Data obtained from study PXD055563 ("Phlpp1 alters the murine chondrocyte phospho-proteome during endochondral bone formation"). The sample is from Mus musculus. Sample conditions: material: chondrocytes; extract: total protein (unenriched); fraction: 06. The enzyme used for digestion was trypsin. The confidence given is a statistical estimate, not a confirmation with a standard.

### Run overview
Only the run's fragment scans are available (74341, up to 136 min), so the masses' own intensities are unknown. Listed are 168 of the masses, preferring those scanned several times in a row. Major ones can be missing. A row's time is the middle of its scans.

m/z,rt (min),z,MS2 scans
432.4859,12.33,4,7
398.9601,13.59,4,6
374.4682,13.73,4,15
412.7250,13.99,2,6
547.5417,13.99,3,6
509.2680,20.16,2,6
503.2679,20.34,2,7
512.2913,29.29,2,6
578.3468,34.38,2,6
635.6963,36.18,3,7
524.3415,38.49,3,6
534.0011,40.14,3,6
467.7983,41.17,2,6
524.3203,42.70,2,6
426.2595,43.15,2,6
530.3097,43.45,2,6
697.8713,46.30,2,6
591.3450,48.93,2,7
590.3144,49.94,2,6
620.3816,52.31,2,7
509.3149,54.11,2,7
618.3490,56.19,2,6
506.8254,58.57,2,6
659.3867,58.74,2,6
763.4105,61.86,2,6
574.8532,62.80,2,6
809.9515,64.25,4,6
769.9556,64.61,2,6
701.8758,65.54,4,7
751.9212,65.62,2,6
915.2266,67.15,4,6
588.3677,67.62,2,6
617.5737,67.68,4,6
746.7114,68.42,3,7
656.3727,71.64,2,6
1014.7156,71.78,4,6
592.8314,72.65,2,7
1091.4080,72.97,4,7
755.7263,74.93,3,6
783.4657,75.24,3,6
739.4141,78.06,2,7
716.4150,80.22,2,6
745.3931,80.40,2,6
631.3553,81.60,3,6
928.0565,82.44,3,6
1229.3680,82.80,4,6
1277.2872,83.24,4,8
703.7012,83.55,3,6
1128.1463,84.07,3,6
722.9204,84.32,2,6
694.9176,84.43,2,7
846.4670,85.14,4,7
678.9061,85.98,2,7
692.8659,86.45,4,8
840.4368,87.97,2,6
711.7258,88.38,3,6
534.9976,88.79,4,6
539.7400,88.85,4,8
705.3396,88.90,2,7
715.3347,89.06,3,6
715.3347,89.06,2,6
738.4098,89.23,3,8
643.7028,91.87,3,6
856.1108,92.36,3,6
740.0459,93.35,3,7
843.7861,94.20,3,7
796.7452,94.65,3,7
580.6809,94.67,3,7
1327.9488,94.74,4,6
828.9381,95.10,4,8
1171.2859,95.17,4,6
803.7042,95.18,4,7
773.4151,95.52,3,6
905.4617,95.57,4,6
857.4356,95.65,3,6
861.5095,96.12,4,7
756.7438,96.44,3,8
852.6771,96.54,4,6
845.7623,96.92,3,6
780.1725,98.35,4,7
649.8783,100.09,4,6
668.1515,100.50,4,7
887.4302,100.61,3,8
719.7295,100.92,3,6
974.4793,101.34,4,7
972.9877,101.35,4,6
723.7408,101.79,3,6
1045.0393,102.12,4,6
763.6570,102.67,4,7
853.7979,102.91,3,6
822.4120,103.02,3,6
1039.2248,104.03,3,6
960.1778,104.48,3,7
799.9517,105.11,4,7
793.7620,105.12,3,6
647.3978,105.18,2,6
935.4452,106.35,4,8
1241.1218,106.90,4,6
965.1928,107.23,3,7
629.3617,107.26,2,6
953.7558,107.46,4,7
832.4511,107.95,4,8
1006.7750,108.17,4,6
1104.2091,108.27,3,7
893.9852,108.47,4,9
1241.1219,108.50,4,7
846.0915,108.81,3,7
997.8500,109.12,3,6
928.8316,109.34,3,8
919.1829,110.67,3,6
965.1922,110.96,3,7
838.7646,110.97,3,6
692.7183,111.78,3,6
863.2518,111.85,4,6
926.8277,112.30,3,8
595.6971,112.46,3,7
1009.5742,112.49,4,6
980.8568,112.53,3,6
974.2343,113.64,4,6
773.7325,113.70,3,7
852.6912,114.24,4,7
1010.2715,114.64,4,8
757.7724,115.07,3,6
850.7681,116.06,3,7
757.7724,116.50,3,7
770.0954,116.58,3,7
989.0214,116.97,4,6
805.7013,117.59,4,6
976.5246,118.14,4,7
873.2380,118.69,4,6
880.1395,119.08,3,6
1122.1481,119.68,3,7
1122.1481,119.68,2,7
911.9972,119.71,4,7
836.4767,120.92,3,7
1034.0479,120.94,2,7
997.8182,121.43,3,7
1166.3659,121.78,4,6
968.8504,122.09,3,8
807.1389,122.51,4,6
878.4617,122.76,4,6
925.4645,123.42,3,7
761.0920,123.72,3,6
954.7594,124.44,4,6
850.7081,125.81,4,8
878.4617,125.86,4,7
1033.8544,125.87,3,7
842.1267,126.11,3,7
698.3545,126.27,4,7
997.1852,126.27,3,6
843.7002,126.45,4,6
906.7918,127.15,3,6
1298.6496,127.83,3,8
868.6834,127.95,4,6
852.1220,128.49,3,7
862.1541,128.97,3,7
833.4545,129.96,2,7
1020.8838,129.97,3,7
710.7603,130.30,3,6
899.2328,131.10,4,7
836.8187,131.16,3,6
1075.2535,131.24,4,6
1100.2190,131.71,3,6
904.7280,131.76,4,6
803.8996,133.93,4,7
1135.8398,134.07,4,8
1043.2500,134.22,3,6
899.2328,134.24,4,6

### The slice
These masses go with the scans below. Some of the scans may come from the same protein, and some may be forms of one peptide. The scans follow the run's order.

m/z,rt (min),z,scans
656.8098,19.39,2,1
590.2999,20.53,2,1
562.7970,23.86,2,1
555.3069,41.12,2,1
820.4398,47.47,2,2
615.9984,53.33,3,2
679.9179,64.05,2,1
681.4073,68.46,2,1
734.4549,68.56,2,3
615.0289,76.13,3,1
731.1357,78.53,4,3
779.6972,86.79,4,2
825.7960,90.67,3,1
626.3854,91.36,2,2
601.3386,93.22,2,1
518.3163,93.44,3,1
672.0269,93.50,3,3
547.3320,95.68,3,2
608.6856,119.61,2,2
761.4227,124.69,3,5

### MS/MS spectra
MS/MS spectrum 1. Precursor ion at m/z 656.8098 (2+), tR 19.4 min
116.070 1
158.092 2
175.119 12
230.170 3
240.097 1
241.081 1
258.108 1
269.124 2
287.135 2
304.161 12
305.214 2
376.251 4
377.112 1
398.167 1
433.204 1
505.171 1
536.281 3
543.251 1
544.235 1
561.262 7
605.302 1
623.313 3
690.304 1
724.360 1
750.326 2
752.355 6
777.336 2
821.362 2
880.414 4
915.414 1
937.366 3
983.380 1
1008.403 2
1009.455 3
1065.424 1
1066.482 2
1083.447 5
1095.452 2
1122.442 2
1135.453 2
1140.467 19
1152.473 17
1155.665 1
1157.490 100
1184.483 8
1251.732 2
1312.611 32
Best match: [+304.2071]-AC[+57.0215]SEQEER (0.99)
Peaks accounted for:
116.070 1 ?
158.092 2 y1-NH3
175.119 12 y1
230.170 3 ?
240.097 1 ?
241.081 1 ?
258.108 1 ?
269.124 2 ?
287.135 2 y2-NH3
304.161 12 y2
305.214 2 cleaved tag
376.251 4 b1
377.112 1 int(C[+57.0215]SE)
398.167 1 ?
433.204 1 y3
505.171 1 int(C[+57.0215]SEQ)
536.281 3 b2
543.251 1 y4-H2O
544.235 1 y4-NH3
561.262 7 y4
605.302 1 b3-H2O
623.313 3 b3
690.304 1 y5
724.360 1 a4
750.326 2 ?
752.355 6 b4
777.336 2 y6
821.362 2 ?
880.414 4 b5
915.414 1 ?
937.366 3 y7
983.380 1 ?
1008.403 2 ?
1009.455 3 b6
1065.424 1 ?
1066.482 2 ?
1083.447 5 ?
1095.452 2 ?
1122.442 2 ?
1135.453 2 ?
1140.467 19 ?
1152.473 17 ?
1155.665 1 ?
1157.490 100 ?
1184.483 8 ?
1251.732 2 ?
1312.611 32 precursor

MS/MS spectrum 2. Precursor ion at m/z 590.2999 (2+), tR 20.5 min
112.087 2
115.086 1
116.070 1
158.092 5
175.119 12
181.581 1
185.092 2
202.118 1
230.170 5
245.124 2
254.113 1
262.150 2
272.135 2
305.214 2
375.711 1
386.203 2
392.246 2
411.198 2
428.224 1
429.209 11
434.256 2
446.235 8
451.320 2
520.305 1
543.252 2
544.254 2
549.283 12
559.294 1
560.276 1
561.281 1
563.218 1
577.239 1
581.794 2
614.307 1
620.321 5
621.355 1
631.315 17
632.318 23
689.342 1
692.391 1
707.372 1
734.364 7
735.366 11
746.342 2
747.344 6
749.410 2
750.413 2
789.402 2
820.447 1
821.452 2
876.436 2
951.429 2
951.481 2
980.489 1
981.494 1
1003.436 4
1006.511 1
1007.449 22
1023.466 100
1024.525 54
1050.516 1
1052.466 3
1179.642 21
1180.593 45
Best match: [+304.2071]-EDANPSSR (0.99)
Peaks accounted for:
112.087 2 Imm-R-NH3
115.086 1 ?
116.070 1 ?
158.092 5 y1-NH3
175.119 12 y1
181.581 1 ?
185.092 2 ?
202.118 1 ?
230.170 5 ?
245.124 2 y2-NH3
254.113 1 ?
262.150 2 y2
272.135 2 ?
305.214 2 cleaved tag
375.711 1 ?
386.203 2 ?
392.246 2 ?
411.198 2 ?
428.224 1 y4-H2O
429.209 11 y4-NH3
434.256 2 b1
446.235 8 y4
451.320 2 ?
520.305 1 ?
543.252 2 y5-NH3
544.254 2 ?
549.283 12 b2
559.294 1 ?
560.276 1 y5
561.281 1 ?
563.218 1 ?
577.239 1 ?
581.794 2 ?
614.307 1 ?
620.321 5 b3
621.355 1 ?
631.315 17 y6
632.318 23 ?
689.342 1 ?
692.391 1 ?
707.372 1 ?
734.364 7 b4
735.366 11 ?
746.342 2 y7
747.344 6 ?
749.410 2 ?
750.413 2 ?
789.402 2 ?
820.447 1 ?
821.452 2 ?
876.436 2 ?
951.429 2 ?
951.481 2 ?
980.489 1 ?
981.494 1 ?
1003.436 4 ?
1006.511 1 ?
1007.449 22 ?
1023.466 100 ?
1024.525 54 ?
1050.516 1 ?
1052.466 3 ?
1179.642 21 ?
1180.593 45 ?

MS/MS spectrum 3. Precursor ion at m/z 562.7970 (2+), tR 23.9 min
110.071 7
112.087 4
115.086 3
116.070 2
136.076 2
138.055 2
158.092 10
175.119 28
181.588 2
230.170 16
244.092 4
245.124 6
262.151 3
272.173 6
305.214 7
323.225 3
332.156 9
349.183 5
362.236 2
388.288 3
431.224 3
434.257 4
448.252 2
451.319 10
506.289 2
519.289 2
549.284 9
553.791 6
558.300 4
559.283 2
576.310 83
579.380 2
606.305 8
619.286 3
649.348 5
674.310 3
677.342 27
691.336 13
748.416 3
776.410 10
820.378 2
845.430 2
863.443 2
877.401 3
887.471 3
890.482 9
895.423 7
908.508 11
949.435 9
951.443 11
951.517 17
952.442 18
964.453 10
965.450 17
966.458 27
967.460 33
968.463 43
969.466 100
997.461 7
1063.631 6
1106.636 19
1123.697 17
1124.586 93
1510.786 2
Best match: [+304.2071]-EDGAVSSR (0.99)
Peaks accounted for:
110.071 7 ?
112.087 4 Imm-R-NH3
115.086 3 ?
116.070 2 ?
136.076 2 ?
138.055 2 ?
158.092 10 y1-NH3
175.119 28 y1
181.588 2 ?
230.170 16 ?
244.092 4 int(DGA)
245.124 6 y2-NH3
262.151 3 y2
272.173 6 ?
305.214 7 cleaved tag
323.225 3 ?
332.156 9 y3-NH3
349.183 5 y3
362.236 2 ?
388.288 3 ?
431.224 3 y4-NH3
434.257 4 b1
448.252 2 y4
451.319 10 ?
506.289 2 ?
519.289 2 y5
549.284 9 b2
553.791 6 precursor-H2O 2+
558.300 4 y6-H2O
559.283 2 y6-NH3
576.310 83 y6
579.380 2 ?
606.305 8 b3
619.286 3 ?
649.348 5 a4
674.310 3 y7-NH3
677.342 27 b4
691.336 13 y7
748.416 3 a5
776.410 10 b5
820.378 2 ?
845.430 2 b6-H2O
863.443 2 b6
877.401 3 ?
887.471 3 ?
890.482 9 ?
895.423 7 ?
908.508 11 ?
949.435 9 ?
951.443 11 ?
951.517 17 ?
952.442 18 ?
964.453 10 ?
965.450 17 ?
966.458 27 ?
967.460 33 ?
968.463 43 ?
969.466 100 ?
997.461 7 ?
1063.631 6 ?
1106.636 19 ?
1123.697 17 ?
1124.586 93 precursor
1510.786 2 ?

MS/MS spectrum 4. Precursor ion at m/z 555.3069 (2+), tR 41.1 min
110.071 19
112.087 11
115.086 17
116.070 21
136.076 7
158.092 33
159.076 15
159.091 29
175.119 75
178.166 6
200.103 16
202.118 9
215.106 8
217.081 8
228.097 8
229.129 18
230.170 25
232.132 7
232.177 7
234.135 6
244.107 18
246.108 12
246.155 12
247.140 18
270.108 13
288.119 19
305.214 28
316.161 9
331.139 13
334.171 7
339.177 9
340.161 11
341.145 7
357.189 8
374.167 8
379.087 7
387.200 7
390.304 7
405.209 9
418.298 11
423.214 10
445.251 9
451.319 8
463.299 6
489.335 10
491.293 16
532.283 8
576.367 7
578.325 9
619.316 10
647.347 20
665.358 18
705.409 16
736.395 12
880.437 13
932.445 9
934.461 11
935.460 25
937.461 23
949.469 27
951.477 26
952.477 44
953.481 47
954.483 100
Best match: [+304.2071]-WSSAQAR (0.99)
Peaks accounted for:
110.071 19 ?
112.087 11 Imm-R-NH3
115.086 17 ?
116.070 21 ?
136.076 7 ?
158.092 33 y1-NH3
159.076 15 ?
159.091 29 Imm-W
175.119 75 y1
178.166 6 ?
200.103 16 ?
202.118 9 ?
215.106 8 ?
217.081 8 ?
228.097 8 int(SSA-H2O)
229.129 18 y2-NH3
230.170 25 ?
232.132 7 ?
232.177 7 ?
234.135 6 ?
244.107 18 ?
246.108 12 int(SSA)
246.155 12 y2
247.140 18 ?
270.108 13 ?
288.119 19 ?
305.214 28 cleaved tag
316.161 9 ?
331.139 13 ?
334.171 7 ?
339.177 9 ?
340.161 11 ?
341.145 7 ?
357.189 8 y3-NH3
374.167 8 int(SSAQ)
379.087 7 ?
387.200 7 ?
390.304 7 ?
405.209 9 ?
418.298 11 ?
423.214 10 ?
445.251 9 y4
451.319 8 ?
463.299 6 a1
489.335 10 ?
491.293 16 b1
532.283 8 y5
576.367 7 ?
578.325 9 b2
619.316 10 y6
647.347 20 b3-H2O
665.358 18 b3
705.409 16 ?
736.395 12 b4
880.437 13 ?
932.445 9 ?
934.461 11 ?
935.460 25 ?
937.461 23 ?
949.469 27 ?
951.477 26 ?
952.477 44 ?
953.481 47 ?
954.483 100 ?

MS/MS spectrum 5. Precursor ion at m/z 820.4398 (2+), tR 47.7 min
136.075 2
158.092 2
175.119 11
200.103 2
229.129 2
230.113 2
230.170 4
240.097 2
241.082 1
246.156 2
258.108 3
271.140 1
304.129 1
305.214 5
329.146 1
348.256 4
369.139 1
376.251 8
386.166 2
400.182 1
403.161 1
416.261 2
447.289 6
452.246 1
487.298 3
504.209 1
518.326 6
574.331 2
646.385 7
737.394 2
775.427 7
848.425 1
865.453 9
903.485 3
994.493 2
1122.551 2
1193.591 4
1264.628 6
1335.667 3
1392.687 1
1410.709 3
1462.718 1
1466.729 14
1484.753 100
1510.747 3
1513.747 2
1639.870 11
Best match: [+304.2071]-AAAQEQYSAAVAR (0.99)
Peaks accounted for:
136.075 2 Imm-Y
158.092 2 y1-NH3
175.119 11 y1
200.103 2 ?
229.129 2 y2-NH3
230.113 2 int(SAA)
230.170 4 ?
240.097 2 ?
241.082 1 ?
246.156 2 y2
258.108 3 ?
271.140 1 int(AAQ)
304.129 1 ?
305.214 5 cleaved tag
329.146 1 int(AQE)
348.256 4 a1
369.139 1 ?
376.251 8 b1
386.166 2 int(QEQ)
400.182 1 int(AAQE)
403.161 1 ?
416.261 2 y4
447.289 6 b2
452.246 1 ?
487.298 3 y5
504.209 1 ?
518.326 6 b3
574.331 2 y6
646.385 7 b4
737.394 2 y7
775.427 7 b5
848.425 1 y8-NH3
865.453 9 y8
903.485 3 b6
994.493 2 y9
1122.551 2 y10
1193.591 4 y11
1264.628 6 y12
1335.667 3 ?
1392.687 1 ?
1410.709 3 ?
1462.718 1 ?
1466.729 14 ?
1484.753 100 ?
1510.747 3 ?
1513.747 2 ?
1639.870 11 precursor

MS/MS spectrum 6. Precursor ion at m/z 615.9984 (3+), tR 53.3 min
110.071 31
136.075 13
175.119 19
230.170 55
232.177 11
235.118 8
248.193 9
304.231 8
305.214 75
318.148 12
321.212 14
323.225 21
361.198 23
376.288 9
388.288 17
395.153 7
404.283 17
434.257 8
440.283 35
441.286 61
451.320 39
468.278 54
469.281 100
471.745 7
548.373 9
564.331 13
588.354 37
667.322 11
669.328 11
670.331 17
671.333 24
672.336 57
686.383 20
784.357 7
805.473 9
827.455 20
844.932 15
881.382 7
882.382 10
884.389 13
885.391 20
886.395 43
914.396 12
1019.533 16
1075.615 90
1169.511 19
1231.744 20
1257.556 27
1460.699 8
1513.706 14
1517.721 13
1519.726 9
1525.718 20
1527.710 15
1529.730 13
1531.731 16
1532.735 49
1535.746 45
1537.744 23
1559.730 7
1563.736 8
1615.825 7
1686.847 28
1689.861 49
Best match: [+304.2071]-VSQGVEDGPEAK[+304.2071] with a sodium ion in place of a proton (+21.982 Da); the site is not settled (0.35)
Peaks accounted for:
110.071 31 ?
136.075 13 ?
175.119 19 ?
230.170 55 ?
232.177 11 ?
235.118 8 ?
248.193 9 ?
304.231 8 ?
305.214 75 cleaved tag
318.148 12 ?
321.212 14 ?
323.225 21 ?
361.198 23 ?
376.288 9 a1
388.288 17 ?
395.153 7 ?
404.283 17 b1
434.257 8 ?
440.283 35 ?
441.286 61 ?
451.320 39 y1
468.278 54 ?
469.281 100 ?
471.745 7 y6 2+
548.373 9 ?
564.331 13 ?
588.354 37 ?
667.322 11 ?
669.328 11 y10-H2O 2+
670.331 17 ?
671.333 24 ?
672.336 57 ?
686.383 20 ?
784.357 7 ?
805.473 9 y5
827.455 20 ?
844.932 15 ?
881.382 7 ?
882.382 10 ?
884.389 13 ?
885.391 20 ?
886.395 43 ?
914.396 12 ?
1019.533 16 ?
1075.615 90 ?
1169.511 19 ?
1231.744 20 ?
1257.556 27 ?
1460.699 8 ?
1513.706 14 ?
1517.721 13 ?
1519.726 9 ?
1525.718 20 ?
1527.710 15 ?
1529.730 13 ?
1531.731 16 ?
1532.735 49 ?
1535.746 45 ?
1537.744 23 ?
1559.730 7 ?
1563.736 8 ?
1615.825 7 ?
1686.847 28 ?
1689.861 49 ?

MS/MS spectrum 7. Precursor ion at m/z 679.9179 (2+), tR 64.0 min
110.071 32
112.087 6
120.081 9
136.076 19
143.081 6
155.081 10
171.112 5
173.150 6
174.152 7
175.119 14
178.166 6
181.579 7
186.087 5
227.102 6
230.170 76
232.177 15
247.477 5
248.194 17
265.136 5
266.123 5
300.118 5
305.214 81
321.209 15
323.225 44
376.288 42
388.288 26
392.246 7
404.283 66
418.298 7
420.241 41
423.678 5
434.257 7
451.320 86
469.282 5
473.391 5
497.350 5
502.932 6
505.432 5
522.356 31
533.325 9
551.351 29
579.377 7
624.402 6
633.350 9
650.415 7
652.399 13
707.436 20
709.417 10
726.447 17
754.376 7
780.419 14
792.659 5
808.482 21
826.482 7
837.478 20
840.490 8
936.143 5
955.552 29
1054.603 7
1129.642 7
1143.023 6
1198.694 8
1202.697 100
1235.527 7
Best match: [+304.2071]-VFTGQAK[+304.2071] (0.99)
Peaks accounted for:
110.071 32 ?
112.087 6 ?
120.081 9 Imm-F
136.076 19 ?
143.081 6 ?
155.081 10 ?
171.112 5 ?
173.150 6 ?
174.152 7 ?
175.119 14 ?
178.166 6 ?
181.579 7 ?
186.087 5 ?
227.102 6 ?
230.170 76 ?
232.177 15 ?
247.477 5 ?
248.194 17 ?
265.136 5 ?
266.123 5 ?
300.118 5 ?
305.214 81 cleaved tag
321.209 15 ?
323.225 44 ?
376.288 42 a1
388.288 26 ?
392.246 7 ?
404.283 66 b1
418.298 7 ?
420.241 41 ?
423.678 5 ?
434.257 7 ?
451.320 86 y1
469.282 5 ?
473.391 5 ?
497.350 5 ?
502.932 6 ?
505.432 5 ?
522.356 31 y2
533.325 9 ?
551.351 29 b2
579.377 7 ?
624.402 6 a3
633.350 9 ?
650.415 7 y3
652.399 13 b3
707.436 20 y4
709.417 10 b4
726.447 17 ?
754.376 7 ?
780.419 14 ?
792.659 5 ?
808.482 21 y5
826.482 7 ?
837.478 20 b5
840.490 8 ?
936.143 5 ?
955.552 29 y6
1054.603 7 ?
1129.642 7 ?
1143.023 6 ?
1198.694 8 ?
1202.697 100 ?
1235.527 7 ?

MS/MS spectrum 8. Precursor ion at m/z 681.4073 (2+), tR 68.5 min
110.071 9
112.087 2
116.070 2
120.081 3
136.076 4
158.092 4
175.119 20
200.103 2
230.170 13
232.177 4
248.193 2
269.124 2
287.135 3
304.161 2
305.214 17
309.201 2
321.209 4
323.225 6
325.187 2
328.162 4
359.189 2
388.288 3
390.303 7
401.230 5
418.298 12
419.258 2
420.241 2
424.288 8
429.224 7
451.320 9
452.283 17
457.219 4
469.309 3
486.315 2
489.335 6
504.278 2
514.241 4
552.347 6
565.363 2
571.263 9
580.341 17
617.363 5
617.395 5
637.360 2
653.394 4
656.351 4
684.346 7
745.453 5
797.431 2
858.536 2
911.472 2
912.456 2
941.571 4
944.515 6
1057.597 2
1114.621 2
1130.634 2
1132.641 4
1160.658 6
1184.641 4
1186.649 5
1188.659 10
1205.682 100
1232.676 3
Best match: [+304.2071]-LAQQLTVER (0.99)
Peaks accounted for:
110.071 9 ?
112.087 2 Imm-R-NH3
116.070 2 ?
120.081 3 ?
136.076 4 ?
158.092 4 y1-NH3
175.119 20 y1
200.103 2 ?
230.170 13 ?
232.177 4 ?
248.193 2 ?
269.124 2 ?
287.135 3 y2-NH3
304.161 2 y2
305.214 17 cleaved tag
309.201 2 ?
321.209 4 ?
323.225 6 ?
325.187 2 ?
328.162 4 ?
359.189 2 ?
388.288 3 ?
390.303 7 a1
401.230 5 ?
418.298 12 b1
419.258 2 ?
420.241 2 ?
424.288 8 ?
429.224 7 ?
451.320 9 ?
452.283 17 ?
457.219 4 ?
469.309 3 ?
486.315 2 ?
489.335 6 b2
504.278 2 y4
514.241 4 ?
552.347 6 ?
565.363 2 ?
571.263 9 ?
580.341 17 ?
617.363 5 y5
617.395 5 b3
637.360 2 ?
653.394 4 ?
656.351 4 ?
684.346 7 ?
745.453 5 b4
797.431 2 ?
858.536 2 b5
911.472 2 ?
912.456 2 ?
941.571 4 b6-H2O
944.515 6 y8
1057.597 2 ?
1114.621 2 ?
1130.634 2 ?
1132.641 4 ?
1160.658 6 ?
1184.641 4 ?
1186.649 5 ?
1188.659 10 ?
1205.682 100 ?
1232.676 3 ?

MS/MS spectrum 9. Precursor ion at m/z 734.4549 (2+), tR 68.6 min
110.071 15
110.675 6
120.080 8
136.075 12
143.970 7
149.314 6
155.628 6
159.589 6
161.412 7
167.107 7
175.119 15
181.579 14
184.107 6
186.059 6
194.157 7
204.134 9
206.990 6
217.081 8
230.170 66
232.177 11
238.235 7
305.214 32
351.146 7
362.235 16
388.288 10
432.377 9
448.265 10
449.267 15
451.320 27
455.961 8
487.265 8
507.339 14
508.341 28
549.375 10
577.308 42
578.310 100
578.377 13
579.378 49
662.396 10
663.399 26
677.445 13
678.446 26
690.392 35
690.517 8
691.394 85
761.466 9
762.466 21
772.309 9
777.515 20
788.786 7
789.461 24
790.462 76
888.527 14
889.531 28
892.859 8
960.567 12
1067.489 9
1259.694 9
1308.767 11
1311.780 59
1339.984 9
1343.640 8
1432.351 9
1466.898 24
Best match: [+304.2071]-GSELVVAGK[+304.2071] (0.95)
Peaks accounted for:
110.071 15 ?
110.675 6 ?
120.080 8 ?
136.075 12 ?
143.970 7 ?
149.314 6 ?
155.628 6 ?
159.589 6 ?
161.412 7 ?
167.107 7 ?
175.119 15 ?
181.579 14 ?
184.107 6 ?
186.059 6 ?
194.157 7 ?
204.134 9 ?
206.990 6 ?
217.081 8 int(SE)
230.170 66 ?
232.177 11 ?
238.235 7 ?
305.214 32 cleaved tag
351.146 7 ?
362.235 16 b1
388.288 10 ?
432.377 9 ?
448.265 10 ?
449.267 15 b2
451.320 27 y1
455.961 8 ?
487.265 8 ?
507.339 14 ?
508.341 28 y2
549.375 10 ?
577.308 42 ?
578.310 100 b3
578.377 13 ?
579.378 49 y3
662.396 10 ?
663.399 26 a4
677.445 13 ?
678.446 26 y4
690.392 35 ?
690.517 8 ?
691.394 85 b4
761.466 9 ?
762.466 21 a5
772.309 9 ?
777.515 20 y5
788.786 7 ?
789.461 24 ?
790.462 76 b5
888.527 14 ?
889.531 28 b6
892.859 8 ?
960.567 12 b7
1067.489 9 ?
1259.694 9 ?
1308.767 11 ?
1311.780 59 ?
1339.984 9 ?
1343.640 8 ?
1432.351 9 ?
1466.898 24 ?

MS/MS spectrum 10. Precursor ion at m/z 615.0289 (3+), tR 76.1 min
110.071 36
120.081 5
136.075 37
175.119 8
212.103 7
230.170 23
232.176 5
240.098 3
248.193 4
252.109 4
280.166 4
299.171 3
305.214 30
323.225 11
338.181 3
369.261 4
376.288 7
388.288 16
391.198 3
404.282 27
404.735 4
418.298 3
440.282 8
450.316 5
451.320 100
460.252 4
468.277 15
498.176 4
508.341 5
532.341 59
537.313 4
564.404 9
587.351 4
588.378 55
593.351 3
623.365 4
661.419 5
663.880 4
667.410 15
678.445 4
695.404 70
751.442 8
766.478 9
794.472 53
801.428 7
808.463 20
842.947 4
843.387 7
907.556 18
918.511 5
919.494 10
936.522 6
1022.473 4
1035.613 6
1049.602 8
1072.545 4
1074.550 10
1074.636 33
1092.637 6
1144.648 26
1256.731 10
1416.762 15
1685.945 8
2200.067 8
Best match: [+304.2071]-VQYVIQGYHK[+304.2071] (0.99)
Peaks accounted for:
110.071 36 Imm-H
120.081 5 ?
136.075 37 Imm-Y
175.119 8 ?
212.103 7 ?
230.170 23 ?
232.176 5 ?
240.098 3 ?
248.193 4 ?
252.109 4 ?
280.166 4 ?
299.171 3 int(IQG)
305.214 30 cleaved tag
323.225 11 ?
338.181 3 ?
369.261 4 ?
376.288 7 a1
388.288 16 ?
391.198 3 int(QYV)
404.282 27 b1
404.735 4 y4 2+
418.298 3 ?
440.282 8 ?
450.316 5 ?
451.320 100 y1
460.252 4 y5-NH3 2+
468.277 15 ?
498.176 4 ?
508.341 5 ?
532.341 59 b2
537.313 4 ?
564.404 9 ?
587.351 4 ?
588.378 55 y2
593.351 3 ?
623.365 4 ?
661.419 5 ?
663.880 4 ?
667.410 15 a3
678.445 4 ?
695.404 70 b3
751.442 8 y3
766.478 9 a4
794.472 53 b4
801.428 7 ?
808.463 20 y4
842.947 4 ?
843.387 7 ?
907.556 18 b5
918.511 5 ?
919.494 10 y5-NH3
936.522 6 y5
1022.473 4 ?
1035.613 6 b6
1049.602 8 y6
1072.545 4 ?
1074.550 10 ?
1074.636 33 ?
1092.637 6 b7
1144.648 26 ?
1256.731 10 ?
1416.762 15 ?
1685.945 8 ?
2200.067 8 ?

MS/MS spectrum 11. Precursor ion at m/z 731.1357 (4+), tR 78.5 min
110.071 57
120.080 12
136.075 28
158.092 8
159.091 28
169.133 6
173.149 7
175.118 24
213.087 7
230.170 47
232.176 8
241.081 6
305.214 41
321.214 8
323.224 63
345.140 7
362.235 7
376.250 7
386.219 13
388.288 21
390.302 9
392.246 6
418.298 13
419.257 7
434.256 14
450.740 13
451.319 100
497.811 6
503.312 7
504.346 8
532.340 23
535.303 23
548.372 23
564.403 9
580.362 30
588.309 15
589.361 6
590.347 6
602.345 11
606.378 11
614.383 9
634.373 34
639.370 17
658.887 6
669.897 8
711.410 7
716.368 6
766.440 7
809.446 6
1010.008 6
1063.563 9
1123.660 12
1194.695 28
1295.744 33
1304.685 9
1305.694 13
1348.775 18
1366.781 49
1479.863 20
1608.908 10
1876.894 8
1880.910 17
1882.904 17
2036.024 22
Best match: [+304.2071]-K[+304.2071]QEEATALEEDSTDWEK[+304.2071] (0.99)
Peaks accounted for:
110.071 57 ?
120.080 12 ?
136.075 28 ?
158.092 8 ?
159.091 28 Imm-W
169.133 6 ?
173.149 7 ?
175.118 24 ?
213.087 7 ?
230.170 47 ?
232.176 8 ?
241.081 6 ?
305.214 41 cleaved tag
321.214 8 ?
323.224 63 ?
345.140 7 ?
362.235 7 ?
376.250 7 ?
386.219 13 ?
388.288 21 ?
390.302 9 ?
392.246 6 ?
418.298 13 ?
419.257 7 ?
434.256 14 ?
450.740 13 ?
451.319 100 y1
497.811 6 b3 2+
503.312 7 ?
504.346 8 ?
532.340 23 ?
535.303 23 ?
548.372 23 ?
564.403 9 ?
580.362 30 y2
588.309 15 ?
589.361 6 ?
590.347 6 ?
602.345 11 ?
606.378 11 ?
614.383 9 ?
634.373 34 ?
639.370 17 b6-H2O 2+
658.887 6 ?
669.897 8 ?
711.410 7 ?
716.368 6 ?
766.440 7 y3
809.446 6 ?
1010.008 6 ?
1063.563 9 ?
1123.660 12 b4
1194.695 28 b5
1295.744 33 b6
1304.685 9 ?
1305.694 13 ?
1348.775 18 b7-H2O
1366.781 49 b7
1479.863 20 b8
1608.908 10 b9
1876.894 8 ?
1880.910 17 ?
1882.904 17 ?
2036.024 22 ?

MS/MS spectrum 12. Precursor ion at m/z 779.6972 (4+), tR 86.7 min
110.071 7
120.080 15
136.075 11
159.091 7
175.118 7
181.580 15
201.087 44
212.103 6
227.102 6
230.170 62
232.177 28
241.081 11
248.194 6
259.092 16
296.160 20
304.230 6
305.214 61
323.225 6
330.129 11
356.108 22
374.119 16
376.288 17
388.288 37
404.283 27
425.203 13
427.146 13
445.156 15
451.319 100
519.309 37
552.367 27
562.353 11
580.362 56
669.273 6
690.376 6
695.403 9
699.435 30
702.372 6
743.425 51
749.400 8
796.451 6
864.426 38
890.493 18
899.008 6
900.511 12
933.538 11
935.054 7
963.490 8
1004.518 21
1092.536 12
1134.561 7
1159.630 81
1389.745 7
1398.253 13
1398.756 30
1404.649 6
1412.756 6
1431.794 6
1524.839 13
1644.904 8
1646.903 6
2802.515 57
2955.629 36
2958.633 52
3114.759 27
Best match: [+304.2071]-VDTEDVEK[+304.2071]K[+304.2071]PESFFTK[+304.2071] (0.99)
Peaks accounted for:
110.071 7 ?
120.080 15 Imm-F
136.075 11 ?
159.091 7 ?
175.118 7 ?
181.580 15 ?
201.087 44 ?
212.103 6 ?
227.102 6 ?
230.170 62 ?
232.177 28 ?
241.081 11 ?
248.194 6 ?
259.092 16 ?
296.160 20 ?
304.230 6 ?
305.214 61 cleaved tag
323.225 6 ?
330.129 11 ?
356.108 22 ?
374.119 16 ?
376.288 17 a1
388.288 37 ?
404.283 27 b1
425.203 13 ?
427.146 13 ?
445.156 15 ?
451.319 100 y1
519.309 37 b2
552.367 27 y2
562.353 11 ?
580.362 56 ?
669.273 6 ?
690.376 6 ?
695.403 9 ?
699.435 30 y3
702.372 6 ?
743.425 51 ?
749.400 8 b4
796.451 6 ?
864.426 38 b5
890.493 18 ?
899.008 6 ?
900.511 12 ?
933.538 11 y5
935.054 7 ?
963.490 8 b6
1004.518 21 ?
1092.536 12 b7
1134.561 7 ?
1159.630 81 y7
1389.745 7 ?
1398.253 13 ?
1398.756 30 ?
1404.649 6 ?
1412.756 6 ?
1431.794 6 ?
1524.839 13 b8
1644.904 8 ?
1646.903 6 ?
2802.515 57 ?
2955.629 36 ?
2958.633 52 ?
3114.759 27 ?

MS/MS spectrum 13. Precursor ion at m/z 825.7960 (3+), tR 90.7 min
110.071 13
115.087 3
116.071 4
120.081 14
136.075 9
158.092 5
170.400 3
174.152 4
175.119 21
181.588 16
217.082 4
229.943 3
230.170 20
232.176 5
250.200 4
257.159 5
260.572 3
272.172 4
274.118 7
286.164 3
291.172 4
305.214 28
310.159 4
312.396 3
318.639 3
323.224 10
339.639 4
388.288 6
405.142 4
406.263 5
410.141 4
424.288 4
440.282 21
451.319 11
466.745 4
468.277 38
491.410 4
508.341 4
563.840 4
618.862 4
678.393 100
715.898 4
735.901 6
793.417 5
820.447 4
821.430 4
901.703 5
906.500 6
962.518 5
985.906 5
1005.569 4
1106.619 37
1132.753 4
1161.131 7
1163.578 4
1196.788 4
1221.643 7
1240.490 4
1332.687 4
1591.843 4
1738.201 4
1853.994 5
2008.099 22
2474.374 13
Best match: [+304.2071]-YPEK[+304.2071]QDTVIDGSFIVR (0.99)
Peaks accounted for:
110.071 13 ?
115.087 3 ?
116.071 4 ?
120.081 14 Imm-F
136.075 9 Imm-Y
158.092 5 y1-NH3
170.400 3 ?
174.152 4 ?
175.119 21 y1
181.588 16 ?
217.082 4 int(DT)
229.943 3 ?
230.170 20 ?
232.176 5 ?
250.200 4 ?
257.159 5 y2-NH3
260.572 3 ?
272.172 4 ?
274.118 7 ?
286.164 3 ?
291.172 4 ?
305.214 28 cleaved tag
310.159 4 ?
312.396 3 ?
318.639 3 ?
323.224 10 ?
339.639 4 ?
388.288 6 ?
405.142 4 ?
406.263 5 ?
410.141 4 ?
424.288 4 ?
440.282 21 a1
451.319 11 ?
466.745 4 ?
468.277 38 b1
491.410 4 ?
508.341 4 ?
563.840 4 b4 2+
618.862 4 b5-H2O 2+
678.393 100 y6
715.898 4 ?
735.901 6 b7 2+
793.417 5 y7
820.447 4 ?
821.430 4 ?
901.703 5 ?
906.500 6 y8
962.518 5 b12-H2O 2+
985.906 5 ?
1005.569 4 y9
1106.619 37 y10
1132.753 4 ?
1161.131 7 ?
1163.578 4 ?
1196.788 4 ?
1221.643 7 y11
1240.490 4 ?
1332.687 4 y12-NH3
1591.843 4 ?
1738.201 4 ?
1853.994 5 ?
2008.099 22 y15
2474.374 13 ?

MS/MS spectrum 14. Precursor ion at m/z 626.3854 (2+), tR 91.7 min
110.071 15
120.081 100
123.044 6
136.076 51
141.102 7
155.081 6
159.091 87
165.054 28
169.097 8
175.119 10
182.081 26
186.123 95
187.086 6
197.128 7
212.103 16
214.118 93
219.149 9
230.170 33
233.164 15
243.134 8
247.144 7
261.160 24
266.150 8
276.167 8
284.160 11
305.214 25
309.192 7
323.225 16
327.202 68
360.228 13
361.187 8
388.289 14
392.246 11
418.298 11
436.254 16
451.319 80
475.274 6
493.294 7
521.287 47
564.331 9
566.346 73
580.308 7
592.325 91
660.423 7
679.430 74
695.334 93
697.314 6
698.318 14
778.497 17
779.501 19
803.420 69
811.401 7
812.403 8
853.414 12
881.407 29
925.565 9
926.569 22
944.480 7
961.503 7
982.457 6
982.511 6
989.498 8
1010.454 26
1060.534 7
Best match: NVIFVIDK[+304.2071] (0.99)
Peaks accounted for:
110.071 15 ?
120.081 100 Imm-F
123.044 6 ?
136.076 51 ?
141.102 7 ?
155.081 6 ?
159.091 87 ?
165.054 28 ?
169.097 8 ?
175.119 10 ?
182.081 26 ?
186.123 95 a2
187.086 6 ?
197.128 7 ?
212.103 16 ?
214.118 93 b2
219.149 9 ?
230.170 33 ?
233.164 15 ?
243.134 8 ?
247.144 7 ?
261.160 24 ?
266.150 8 ?
276.167 8 ?
284.160 11 ?
305.214 25 cleaved tag
309.192 7 b3-H2O
323.225 16 ?
327.202 68 b3
360.228 13 int(VIF)
361.187 8 ?
388.289 14 ?
392.246 11 ?
418.298 11 ?
436.254 16 ?
451.319 80 y1
475.274 6 ?
493.294 7 ?
521.287 47 ?
564.331 9 ?
566.346 73 y2
580.308 7 ?
592.325 91 ?
660.423 7 ?
679.430 74 y3
695.334 93 ?
697.314 6 ?
698.318 14 ?
778.497 17 y4
779.501 19 ?
803.420 69 ?
811.401 7 ?
812.403 8 ?
853.414 12 ?
881.407 29 ?
925.565 9 y5
926.569 22 ?
944.480 7 ?
961.503 7 ?
982.457 6 ?
982.511 6 ?
989.498 8 ?
1010.454 26 ?
1060.534 7 ?

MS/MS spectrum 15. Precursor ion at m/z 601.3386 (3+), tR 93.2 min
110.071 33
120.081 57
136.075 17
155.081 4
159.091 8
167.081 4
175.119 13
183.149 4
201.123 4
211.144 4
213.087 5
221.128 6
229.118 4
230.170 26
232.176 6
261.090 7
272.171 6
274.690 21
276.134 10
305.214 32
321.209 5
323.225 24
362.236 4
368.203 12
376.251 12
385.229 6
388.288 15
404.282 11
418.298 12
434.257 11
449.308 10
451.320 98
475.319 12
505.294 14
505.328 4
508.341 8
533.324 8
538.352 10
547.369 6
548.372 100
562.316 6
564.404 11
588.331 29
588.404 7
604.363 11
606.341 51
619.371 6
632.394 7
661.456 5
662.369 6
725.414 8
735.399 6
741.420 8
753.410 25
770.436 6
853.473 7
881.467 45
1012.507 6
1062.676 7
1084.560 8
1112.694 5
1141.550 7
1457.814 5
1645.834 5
Best match: [+304.2071]-EATFQMELPK[+304.2071] (0.99)
Peaks accounted for:
110.071 33 ?
120.081 57 Imm-F
136.075 17 ?
155.081 4 ?
159.091 8 ?
167.081 4 ?
175.119 13 ?
183.149 4 int(LP-CO)
201.123 4 ?
211.144 4 int(LP)
213.087 5 ?
221.128 6 ?
229.118 4 ?
230.170 26 ?
232.176 6 ?
261.090 7 int(ME)
272.171 6 ?
274.690 21 y2 2+
276.134 10 int(FQ)
305.214 32 cleaved tag
321.209 5 ?
323.225 24 ?
362.236 4 ?
368.203 12 ?
376.251 12 ?
385.229 6 ?
388.288 15 ?
404.282 11 ?
418.298 12 ?
434.257 11 b1
449.308 10 ?
451.320 98 y1
475.319 12 ?
505.294 14 b2
505.328 4 ?
508.341 8 ?
533.324 8 ?
538.352 10 ?
547.369 6 ?
548.372 100 y2
562.316 6 ?
564.404 11 ?
588.331 29 b3-H2O
588.404 7 ?
604.363 11 ?
606.341 51 b3
619.371 6 ?
632.394 7 ?
661.456 5 y3
662.369 6 ?
725.414 8 a4
735.399 6 b4-H2O
741.420 8 ?
753.410 25 b4
770.436 6 ?
853.473 7 a5
881.467 45 b5
1012.507 6 b6
1062.676 7 ?
1084.560 8 ?
1112.694 5 ?
1141.550 7 b7
1457.814 5 ?
1645.834 5 ?

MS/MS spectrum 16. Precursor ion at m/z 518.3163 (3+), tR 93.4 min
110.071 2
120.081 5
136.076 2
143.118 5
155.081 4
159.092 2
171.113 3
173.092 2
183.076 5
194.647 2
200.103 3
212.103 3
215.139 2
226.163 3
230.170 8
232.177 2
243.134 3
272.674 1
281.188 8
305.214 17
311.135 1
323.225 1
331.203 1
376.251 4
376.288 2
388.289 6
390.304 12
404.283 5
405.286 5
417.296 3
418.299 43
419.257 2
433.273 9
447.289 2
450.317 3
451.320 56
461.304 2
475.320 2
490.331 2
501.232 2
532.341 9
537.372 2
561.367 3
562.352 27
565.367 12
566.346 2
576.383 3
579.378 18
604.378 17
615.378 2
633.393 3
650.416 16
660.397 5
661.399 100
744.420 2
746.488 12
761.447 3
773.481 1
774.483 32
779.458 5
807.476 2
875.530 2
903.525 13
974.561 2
Best match: [+304.2071]-LWGLEAQK[+304.2071] (0.99)
Peaks accounted for:
110.071 2 ?
120.081 5 ?
136.076 2 ?
143.118 5 int(GL-CO)
155.081 4 ?
159.092 2 Imm-W
171.113 3 int(GL)
173.092 2 ?
183.076 5 ?
194.647 2 ?
200.103 3 int(AQ)
212.103 3 ?
215.139 2 int(LE-CO)
226.163 3 y1 2+
230.170 8 ?
232.177 2 ?
243.134 3 int(LE)
272.674 1 ?
281.188 8 ?
305.214 17 cleaved tag
311.135 1 ?
323.225 1 ?
331.203 1 ?
376.251 4 ?
376.288 2 ?
388.289 6 ?
390.304 12 a1
404.283 5 ?
405.286 5 ?
417.296 3 ?
418.299 43 b1
419.257 2 ?
433.273 9 ?
447.289 2 ?
450.317 3 ?
451.320 56 y1
461.304 2 ?
475.320 2 ?
490.331 2 ?
501.232 2 ?
532.341 9 ?
537.372 2 ?
561.367 3 y2-H2O
562.352 27 y2-NH3
565.367 12 ?
566.346 2 ?
576.383 3 a2
579.378 18 y2
604.378 17 b2
615.378 2 ?
633.393 3 ?
650.416 16 y3
660.397 5 ?
661.399 100 b3
744.420 2 ?
746.488 12 a4
761.447 3 y4-H2O
773.481 1 ?
774.483 32 b4
779.458 5 y4
807.476 2 ?
875.530 2 a5
903.525 13 b5
974.561 2 b6

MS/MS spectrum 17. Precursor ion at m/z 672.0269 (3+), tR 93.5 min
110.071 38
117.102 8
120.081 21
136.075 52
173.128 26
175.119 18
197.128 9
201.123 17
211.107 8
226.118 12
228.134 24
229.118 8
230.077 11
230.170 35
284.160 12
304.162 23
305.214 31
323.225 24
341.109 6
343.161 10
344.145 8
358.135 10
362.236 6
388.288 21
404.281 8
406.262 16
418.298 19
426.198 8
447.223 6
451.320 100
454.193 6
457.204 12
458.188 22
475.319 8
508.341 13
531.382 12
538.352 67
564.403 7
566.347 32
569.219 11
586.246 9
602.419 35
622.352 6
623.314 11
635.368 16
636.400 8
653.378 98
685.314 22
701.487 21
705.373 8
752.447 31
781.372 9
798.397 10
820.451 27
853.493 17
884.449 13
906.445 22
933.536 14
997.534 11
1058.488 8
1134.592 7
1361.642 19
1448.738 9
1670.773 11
Best match: VQNDIDIYSLTVDSK[+304.2071] (0.99)
Peaks accounted for:
110.071 38 ?
117.102 8 ?
120.081 21 ?
136.075 52 Imm-Y
173.128 26 ?
175.119 18 ?
197.128 9 ?
201.123 17 ?
211.107 8 b2-NH3
226.118 12 ?
228.134 24 b2
229.118 8 ?
230.077 11 ?
230.170 35 ?
284.160 12 ?
304.162 23 ?
305.214 31 cleaved tag
323.225 24 ?
341.109 6 ?
343.161 10 int(NDI)
344.145 8 int(DID)
358.135 10 int(QND)
362.236 6 ?
388.288 21 ?
404.281 8 ?
406.262 16 ?
418.298 19 ?
426.198 8 ?
447.223 6 ?
451.320 100 y1
454.193 6 ?
457.204 12 b4
458.188 22 int(NDID)
475.319 8 ?
508.341 13 ?
531.382 12 ?
538.352 67 y2
564.403 7 ?
566.347 32 ?
569.219 11 ?
586.246 9 ?
602.419 35 ?
622.352 6 ?
623.314 11 ?
635.368 16 y3-H2O
636.400 8 ?
653.378 98 y3
685.314 22 b6
701.487 21 ?
705.373 8 ?
752.447 31 y4
781.372 9 b7-NH3
798.397 10 b7
820.451 27 ?
853.493 17 y5
884.449 13 ?
906.445 22 ?
933.536 14 ?
997.534 11 ?
1058.488 8 ?
1134.592 7 ?
1361.642 19 ?
1448.738 9 ?
1670.773 11 ?

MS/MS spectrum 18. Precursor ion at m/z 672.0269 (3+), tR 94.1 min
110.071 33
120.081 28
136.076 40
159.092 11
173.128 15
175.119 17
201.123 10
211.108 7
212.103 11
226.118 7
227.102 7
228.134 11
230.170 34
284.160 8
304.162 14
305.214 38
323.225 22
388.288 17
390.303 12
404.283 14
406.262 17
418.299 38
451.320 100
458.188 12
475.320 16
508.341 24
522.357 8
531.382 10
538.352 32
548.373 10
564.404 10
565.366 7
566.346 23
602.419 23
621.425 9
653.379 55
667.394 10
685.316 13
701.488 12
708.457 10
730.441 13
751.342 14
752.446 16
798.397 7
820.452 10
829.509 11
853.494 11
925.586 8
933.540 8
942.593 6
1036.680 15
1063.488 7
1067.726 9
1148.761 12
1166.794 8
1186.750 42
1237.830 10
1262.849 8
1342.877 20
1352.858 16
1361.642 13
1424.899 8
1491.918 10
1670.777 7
Same precursor as scan 17. Recurring here: that scan's b2, b6, b7, y1, y2, y3, y4 and y5.
Best match: VQNDIDIYSLTVDSK[+304.2071] (0.99)
Peaks accounted for:
110.071 33 ?
120.081 28 ?
136.076 40 Imm-Y
159.092 11 ?
173.128 15 ?
175.119 17 ?
201.123 10 ?
211.108 7 b2-NH3
212.103 11 ?
226.118 7 ?
227.102 7 ?
228.134 11 b2
230.170 34 ?
284.160 8 ?
304.162 14 ?
305.214 38 cleaved tag
323.225 22 ?
388.288 17 ?
390.303 12 ?
404.283 14 ?
406.262 17 ?
418.299 38 ?
451.320 100 y1
458.188 12 int(NDID)
475.320 16 ?
508.341 24 ?
522.357 8 ?
531.382 10 ?
538.352 32 y2
548.373 10 ?
564.404 10 ?
565.366 7 ?
566.346 23 ?
602.419 23 ?
621.425 9 ?
653.379 55 y3
667.394 10 ?
685.316 13 b6
701.488 12 ?
708.457 10 ?
730.441 13 ?
751.342 14 ?
752.446 16 y4
798.397 7 b7
820.452 10 ?
829.509 11 ?
853.494 11 y5
925.586 8 ?
933.540 8 ?
942.593 6 ?
1036.680 15 ?
1063.488 7 ?
1067.726 9 ?
1148.761 12 ?
1166.794 8 ?
1186.750 42 ?
1237.830 10 ?
1262.849 8 ?
1342.877 20 ?
1352.858 16 ?
1361.642 13 ?
1424.899 8 ?
1491.918 10 ?
1670.777 7 ?

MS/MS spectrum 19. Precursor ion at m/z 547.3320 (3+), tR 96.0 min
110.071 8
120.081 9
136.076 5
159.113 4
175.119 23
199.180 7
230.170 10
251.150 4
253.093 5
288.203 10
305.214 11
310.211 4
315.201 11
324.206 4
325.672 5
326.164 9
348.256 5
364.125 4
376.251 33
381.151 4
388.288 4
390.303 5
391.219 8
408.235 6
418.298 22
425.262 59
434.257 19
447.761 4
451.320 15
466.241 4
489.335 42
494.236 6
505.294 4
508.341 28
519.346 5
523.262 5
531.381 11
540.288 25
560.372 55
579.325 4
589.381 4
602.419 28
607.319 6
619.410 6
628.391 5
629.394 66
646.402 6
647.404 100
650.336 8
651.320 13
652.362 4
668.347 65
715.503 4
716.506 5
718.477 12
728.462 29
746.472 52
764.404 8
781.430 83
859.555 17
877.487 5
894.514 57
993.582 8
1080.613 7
Best match: [+304.2071]-ALASVLLQDHIR (0.99)
Peaks accounted for:
110.071 8 Imm-H
120.081 9 ?
136.076 5 ?
159.113 4 ?
175.119 23 y1
199.180 7 ?
230.170 10 ?
251.150 4 int(HI)
253.093 5 int(DH)
288.203 10 y2
305.214 11 cleaved tag
310.211 4 ?
315.201 11 ?
324.206 4 ?
325.672 5 y5-H2O 2+
326.164 9 y5-NH3 2+
348.256 5 a1
364.125 4 ?
376.251 33 b1
381.151 4 int(QDH)
388.288 4 ?
390.303 5 ?
391.219 8 y6 2+
408.235 6 y3-NH3
418.298 22 ?
425.262 59 y3
434.257 19 ?
447.761 4 y7 2+
451.320 15 ?
466.241 4 ?
489.335 42 b2
494.236 6 int(LQDH)
505.294 4 ?
508.341 28 ?
519.346 5 ?
523.262 5 y4-NH3
531.381 11 ?
540.288 25 y4
560.372 55 b3
579.325 4 ?
589.381 4 ?
602.419 28 ?
607.319 6 ?
619.410 6 a4
628.391 5 ?
629.394 66 b4-H2O
646.402 6 ?
647.404 100 b4
650.336 8 y5-H2O
651.320 13 y5-NH3
652.362 4 ?
668.347 65 y5
715.503 4 ?
716.506 5 ?
718.477 12 a5
728.462 29 b5-H2O
746.472 52 b5
764.404 8 y6-NH3
781.430 83 y6
859.555 17 b6
877.487 5 y7-NH3
894.514 57 y7
993.582 8 y8
1080.613 7 y9

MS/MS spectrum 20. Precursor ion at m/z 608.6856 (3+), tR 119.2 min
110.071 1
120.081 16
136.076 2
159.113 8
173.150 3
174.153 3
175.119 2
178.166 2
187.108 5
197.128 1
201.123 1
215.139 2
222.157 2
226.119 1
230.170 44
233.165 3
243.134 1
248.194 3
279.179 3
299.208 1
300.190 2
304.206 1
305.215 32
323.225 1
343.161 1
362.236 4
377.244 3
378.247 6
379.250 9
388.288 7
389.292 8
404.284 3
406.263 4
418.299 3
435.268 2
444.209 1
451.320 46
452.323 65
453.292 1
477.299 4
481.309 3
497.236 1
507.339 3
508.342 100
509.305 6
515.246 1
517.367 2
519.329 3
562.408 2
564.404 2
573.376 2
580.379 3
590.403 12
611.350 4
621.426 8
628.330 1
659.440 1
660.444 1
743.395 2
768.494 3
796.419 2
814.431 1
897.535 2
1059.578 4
Best match: SVLTGGLDALEFIGK[+304.2071] (0.99)
Peaks accounted for:
110.071 1 ?
120.081 16 Imm-F
136.076 2 ?
159.113 8 a2
173.150 3 ?
174.153 3 ?
175.119 2 ?
178.166 2 ?
187.108 5 b2
197.128 1 int(LT-H2O)
201.123 1 ?
215.139 2 int(LT)
222.157 2 ?
226.119 1 ?
230.170 44 ?
233.165 3 ?
243.134 1 int(LE)
248.194 3 ?
279.179 3 ?
299.208 1 ?
300.190 2 b3
304.206 1 ?
305.215 32 cleaved tag
323.225 1 ?
343.161 1 int(GGLD)
362.236 4 ?
377.244 3 ?
378.247 6 ?
379.250 9 ?
388.288 7 ?
389.292 8 ?
404.284 3 ?
406.263 4 ?
418.299 3 ?
435.268 2 ?
444.209 1 ?
451.320 46 y1
452.323 65 ?
453.292 1 ?
477.299 4 ?
481.309 3 ?
497.236 1 ?
507.339 3 ?
508.342 100 y2
509.305 6 ?
515.246 1 ?
517.367 2 ?
519.329 3 ?
562.408 2 ?
564.404 2 ?
573.376 2 ?
580.379 3 ?
590.403 12 ?
611.350 4 ?
621.426 8 y3
628.330 1 ?
659.440 1 ?
660.444 1 ?
743.395 2 b8
768.494 3 y4
796.419 2 b9-H2O
814.431 1 b9
897.535 2 y5
1059.578 4 ?

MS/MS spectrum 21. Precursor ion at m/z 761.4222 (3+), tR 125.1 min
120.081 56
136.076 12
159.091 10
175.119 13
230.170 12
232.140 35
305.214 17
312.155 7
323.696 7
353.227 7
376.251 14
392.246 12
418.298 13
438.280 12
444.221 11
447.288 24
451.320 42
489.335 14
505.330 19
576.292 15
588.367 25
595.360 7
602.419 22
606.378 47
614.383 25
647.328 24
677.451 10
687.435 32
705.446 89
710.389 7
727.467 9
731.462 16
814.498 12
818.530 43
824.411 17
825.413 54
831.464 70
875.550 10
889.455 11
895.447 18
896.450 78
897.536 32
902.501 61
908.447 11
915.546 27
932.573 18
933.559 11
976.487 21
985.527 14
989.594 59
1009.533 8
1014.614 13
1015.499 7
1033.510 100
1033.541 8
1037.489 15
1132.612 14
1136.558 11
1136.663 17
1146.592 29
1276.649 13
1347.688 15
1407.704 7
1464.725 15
Best match: [+304.2071]-SITVIGGGFLGSELAC[+57.0215]ALGR (0.99)
Peaks accounted for:
120.081 56 Imm-F
136.076 12 ?
159.091 10 ?
175.119 13 y1
230.170 12 ?
232.140 35 y2
305.214 17 cleaved tag
312.155 7 ?
323.696 7 ?
353.227 7 ?
376.251 14 ?
392.246 12 b1
418.298 13 ?
438.280 12 ?
444.221 11 ?
447.288 24 ?
451.320 42 ?
489.335 14 ?
505.330 19 b2
576.292 15 y5
588.367 25 b3-H2O
595.360 7 ?
602.419 22 ?
606.378 47 b3
614.383 25 ?
647.328 24 y6
677.451 10 a4
687.435 32 b4-H2O
705.446 89 b4
710.389 7 ?
727.467 9 ?
731.462 16 ?
814.498 12 ?
818.530 43 b5
824.411 17 ?
825.413 54 ?
831.464 70 ?
875.550 10 b6
889.455 11 y8
895.447 18 ?
896.450 78 ?
897.536 32 ?
902.501 61 ?
908.447 11 ?
915.546 27 ?
932.573 18 b7
933.559 11 ?
976.487 21 y9
985.527 14 ?
989.594 59 b8
1009.533 8 ?
1014.614 13 ?
1015.499 7 y10-H2O
1033.510 100 y10
1033.541 8 ?
1037.489 15 ?
1132.612 14 ?
1136.558 11 ?
1136.663 17 b9
1146.592 29 y11
1276.649 13 ?
1347.688 15 ?
1407.704 7 y14
1464.725 15 y15
Looks chimeric with: [+304.2071]-QNVNAAMVFEFLYK[+304.2071], charge 3, m/z 761.42; its peaks: y1 451.320, y2 614.383, y3 727.467, b5 831.464, b6 902.501, b7 1033.541, b8 1132.612

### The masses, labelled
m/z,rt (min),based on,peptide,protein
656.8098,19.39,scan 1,[+304.2071]-AC[+57.0215]SEQEER,Stx16
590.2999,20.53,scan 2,[+304.2071]-EDANPSSR,Trmt1
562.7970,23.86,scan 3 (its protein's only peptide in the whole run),[+304.2071]-EDGAVSSR,Mier1 (rests on one peptide)
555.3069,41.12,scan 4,[+304.2071]-WSSAQAR,Usp24
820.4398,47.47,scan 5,[+304.2071]-AAAQEQYSAAVAR,"ITIH4 of Bos taurus, a contaminant"
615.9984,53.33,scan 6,[+304.2071]-VSQGVEDGPEAK[+304.2071] with a sodium ion in place of a proton (+21.982 Da); the site is not settled (only a guess),"Sae1, if the peptide is right"
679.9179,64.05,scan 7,[+304.2071]-VFTGQAK[+304.2071],Trmt1
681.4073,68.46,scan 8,[+304.2071]-LAQQLTVER,Fam114a1
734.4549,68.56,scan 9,[+304.2071]-GSELVVAGK[+304.2071],"ITIH4 of Bos taurus, a contaminant"
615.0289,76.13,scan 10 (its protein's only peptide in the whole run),[+304.2071]-VQYVIQGYHK[+304.2071],Babam2 (rests on one peptide)
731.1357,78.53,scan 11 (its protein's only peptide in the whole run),[+304.2071]-K[+304.2071]QEEATALEEDSTDWEK[+304.2071],Syap1 (rests on one peptide)
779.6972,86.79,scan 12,[+304.2071]-VDTEDVEK[+304.2071]K[+304.2071]PESFFTK[+304.2071],Sae1
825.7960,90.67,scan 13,[+304.2071]-YPEK[+304.2071]QDTVIDGSFIVR,"ITIH4 of Bos taurus, a contaminant"
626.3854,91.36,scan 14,NVIFVIDK[+304.2071],"ITIH4 of Bos taurus, a contaminant"
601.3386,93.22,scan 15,[+304.2071]-EATFQMELPK[+304.2071],"ITIH4 of Bos taurus, a contaminant"
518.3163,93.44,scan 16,[+304.2071]-LWGLEAQK[+304.2071],Sae1
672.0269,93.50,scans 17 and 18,VQNDIDIYSLTVDSK[+304.2071],"ITIH4 of Bos taurus, a contaminant"
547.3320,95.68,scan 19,[+304.2071]-ALASVLLQDHIR,Atl3
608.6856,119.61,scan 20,SVLTGGLDALEFIGK[+304.2071],Fam114a1
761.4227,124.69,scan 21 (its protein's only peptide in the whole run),[+304.2071]-SITVIGGGFLGSELAC[+57.0215]ALGR,Aifm1 (rests on one peptide)

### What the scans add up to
- Scans 2 and 7: 2 peptides of tRNA (guanine(26)-N(2))-dimethyltransferase (Trmt1, Q3TX08). These scans cover residues 327-333 and 536-543 of its 663 residues.
- Scans 5, 9, 13, 14, 15, 17 and 18: 6 peptides of Inter-alpha-trypsin inhibitor heavy chain H4 (ITIH4, Q3T052, Bos taurus), a common contaminant. These scans cover residues 30-44, 67-76, 100-112, 226-241, 275-282 and 489-497 of its 916 residues.
- Scans 8 and 20: 2 peptides of Protein Noxp20 (Fam114a1, Q9D281). These scans cover residues 223-237 and 278-286 of its 569 residues.
- Scans 12 and 16: 2 peptides of SUMO-activating enzyme subunit 1 (Sae1, Q9R1T2). These scans cover residues 29-36 and 114-129 of its 350 residues. Scan 6 may belong here too.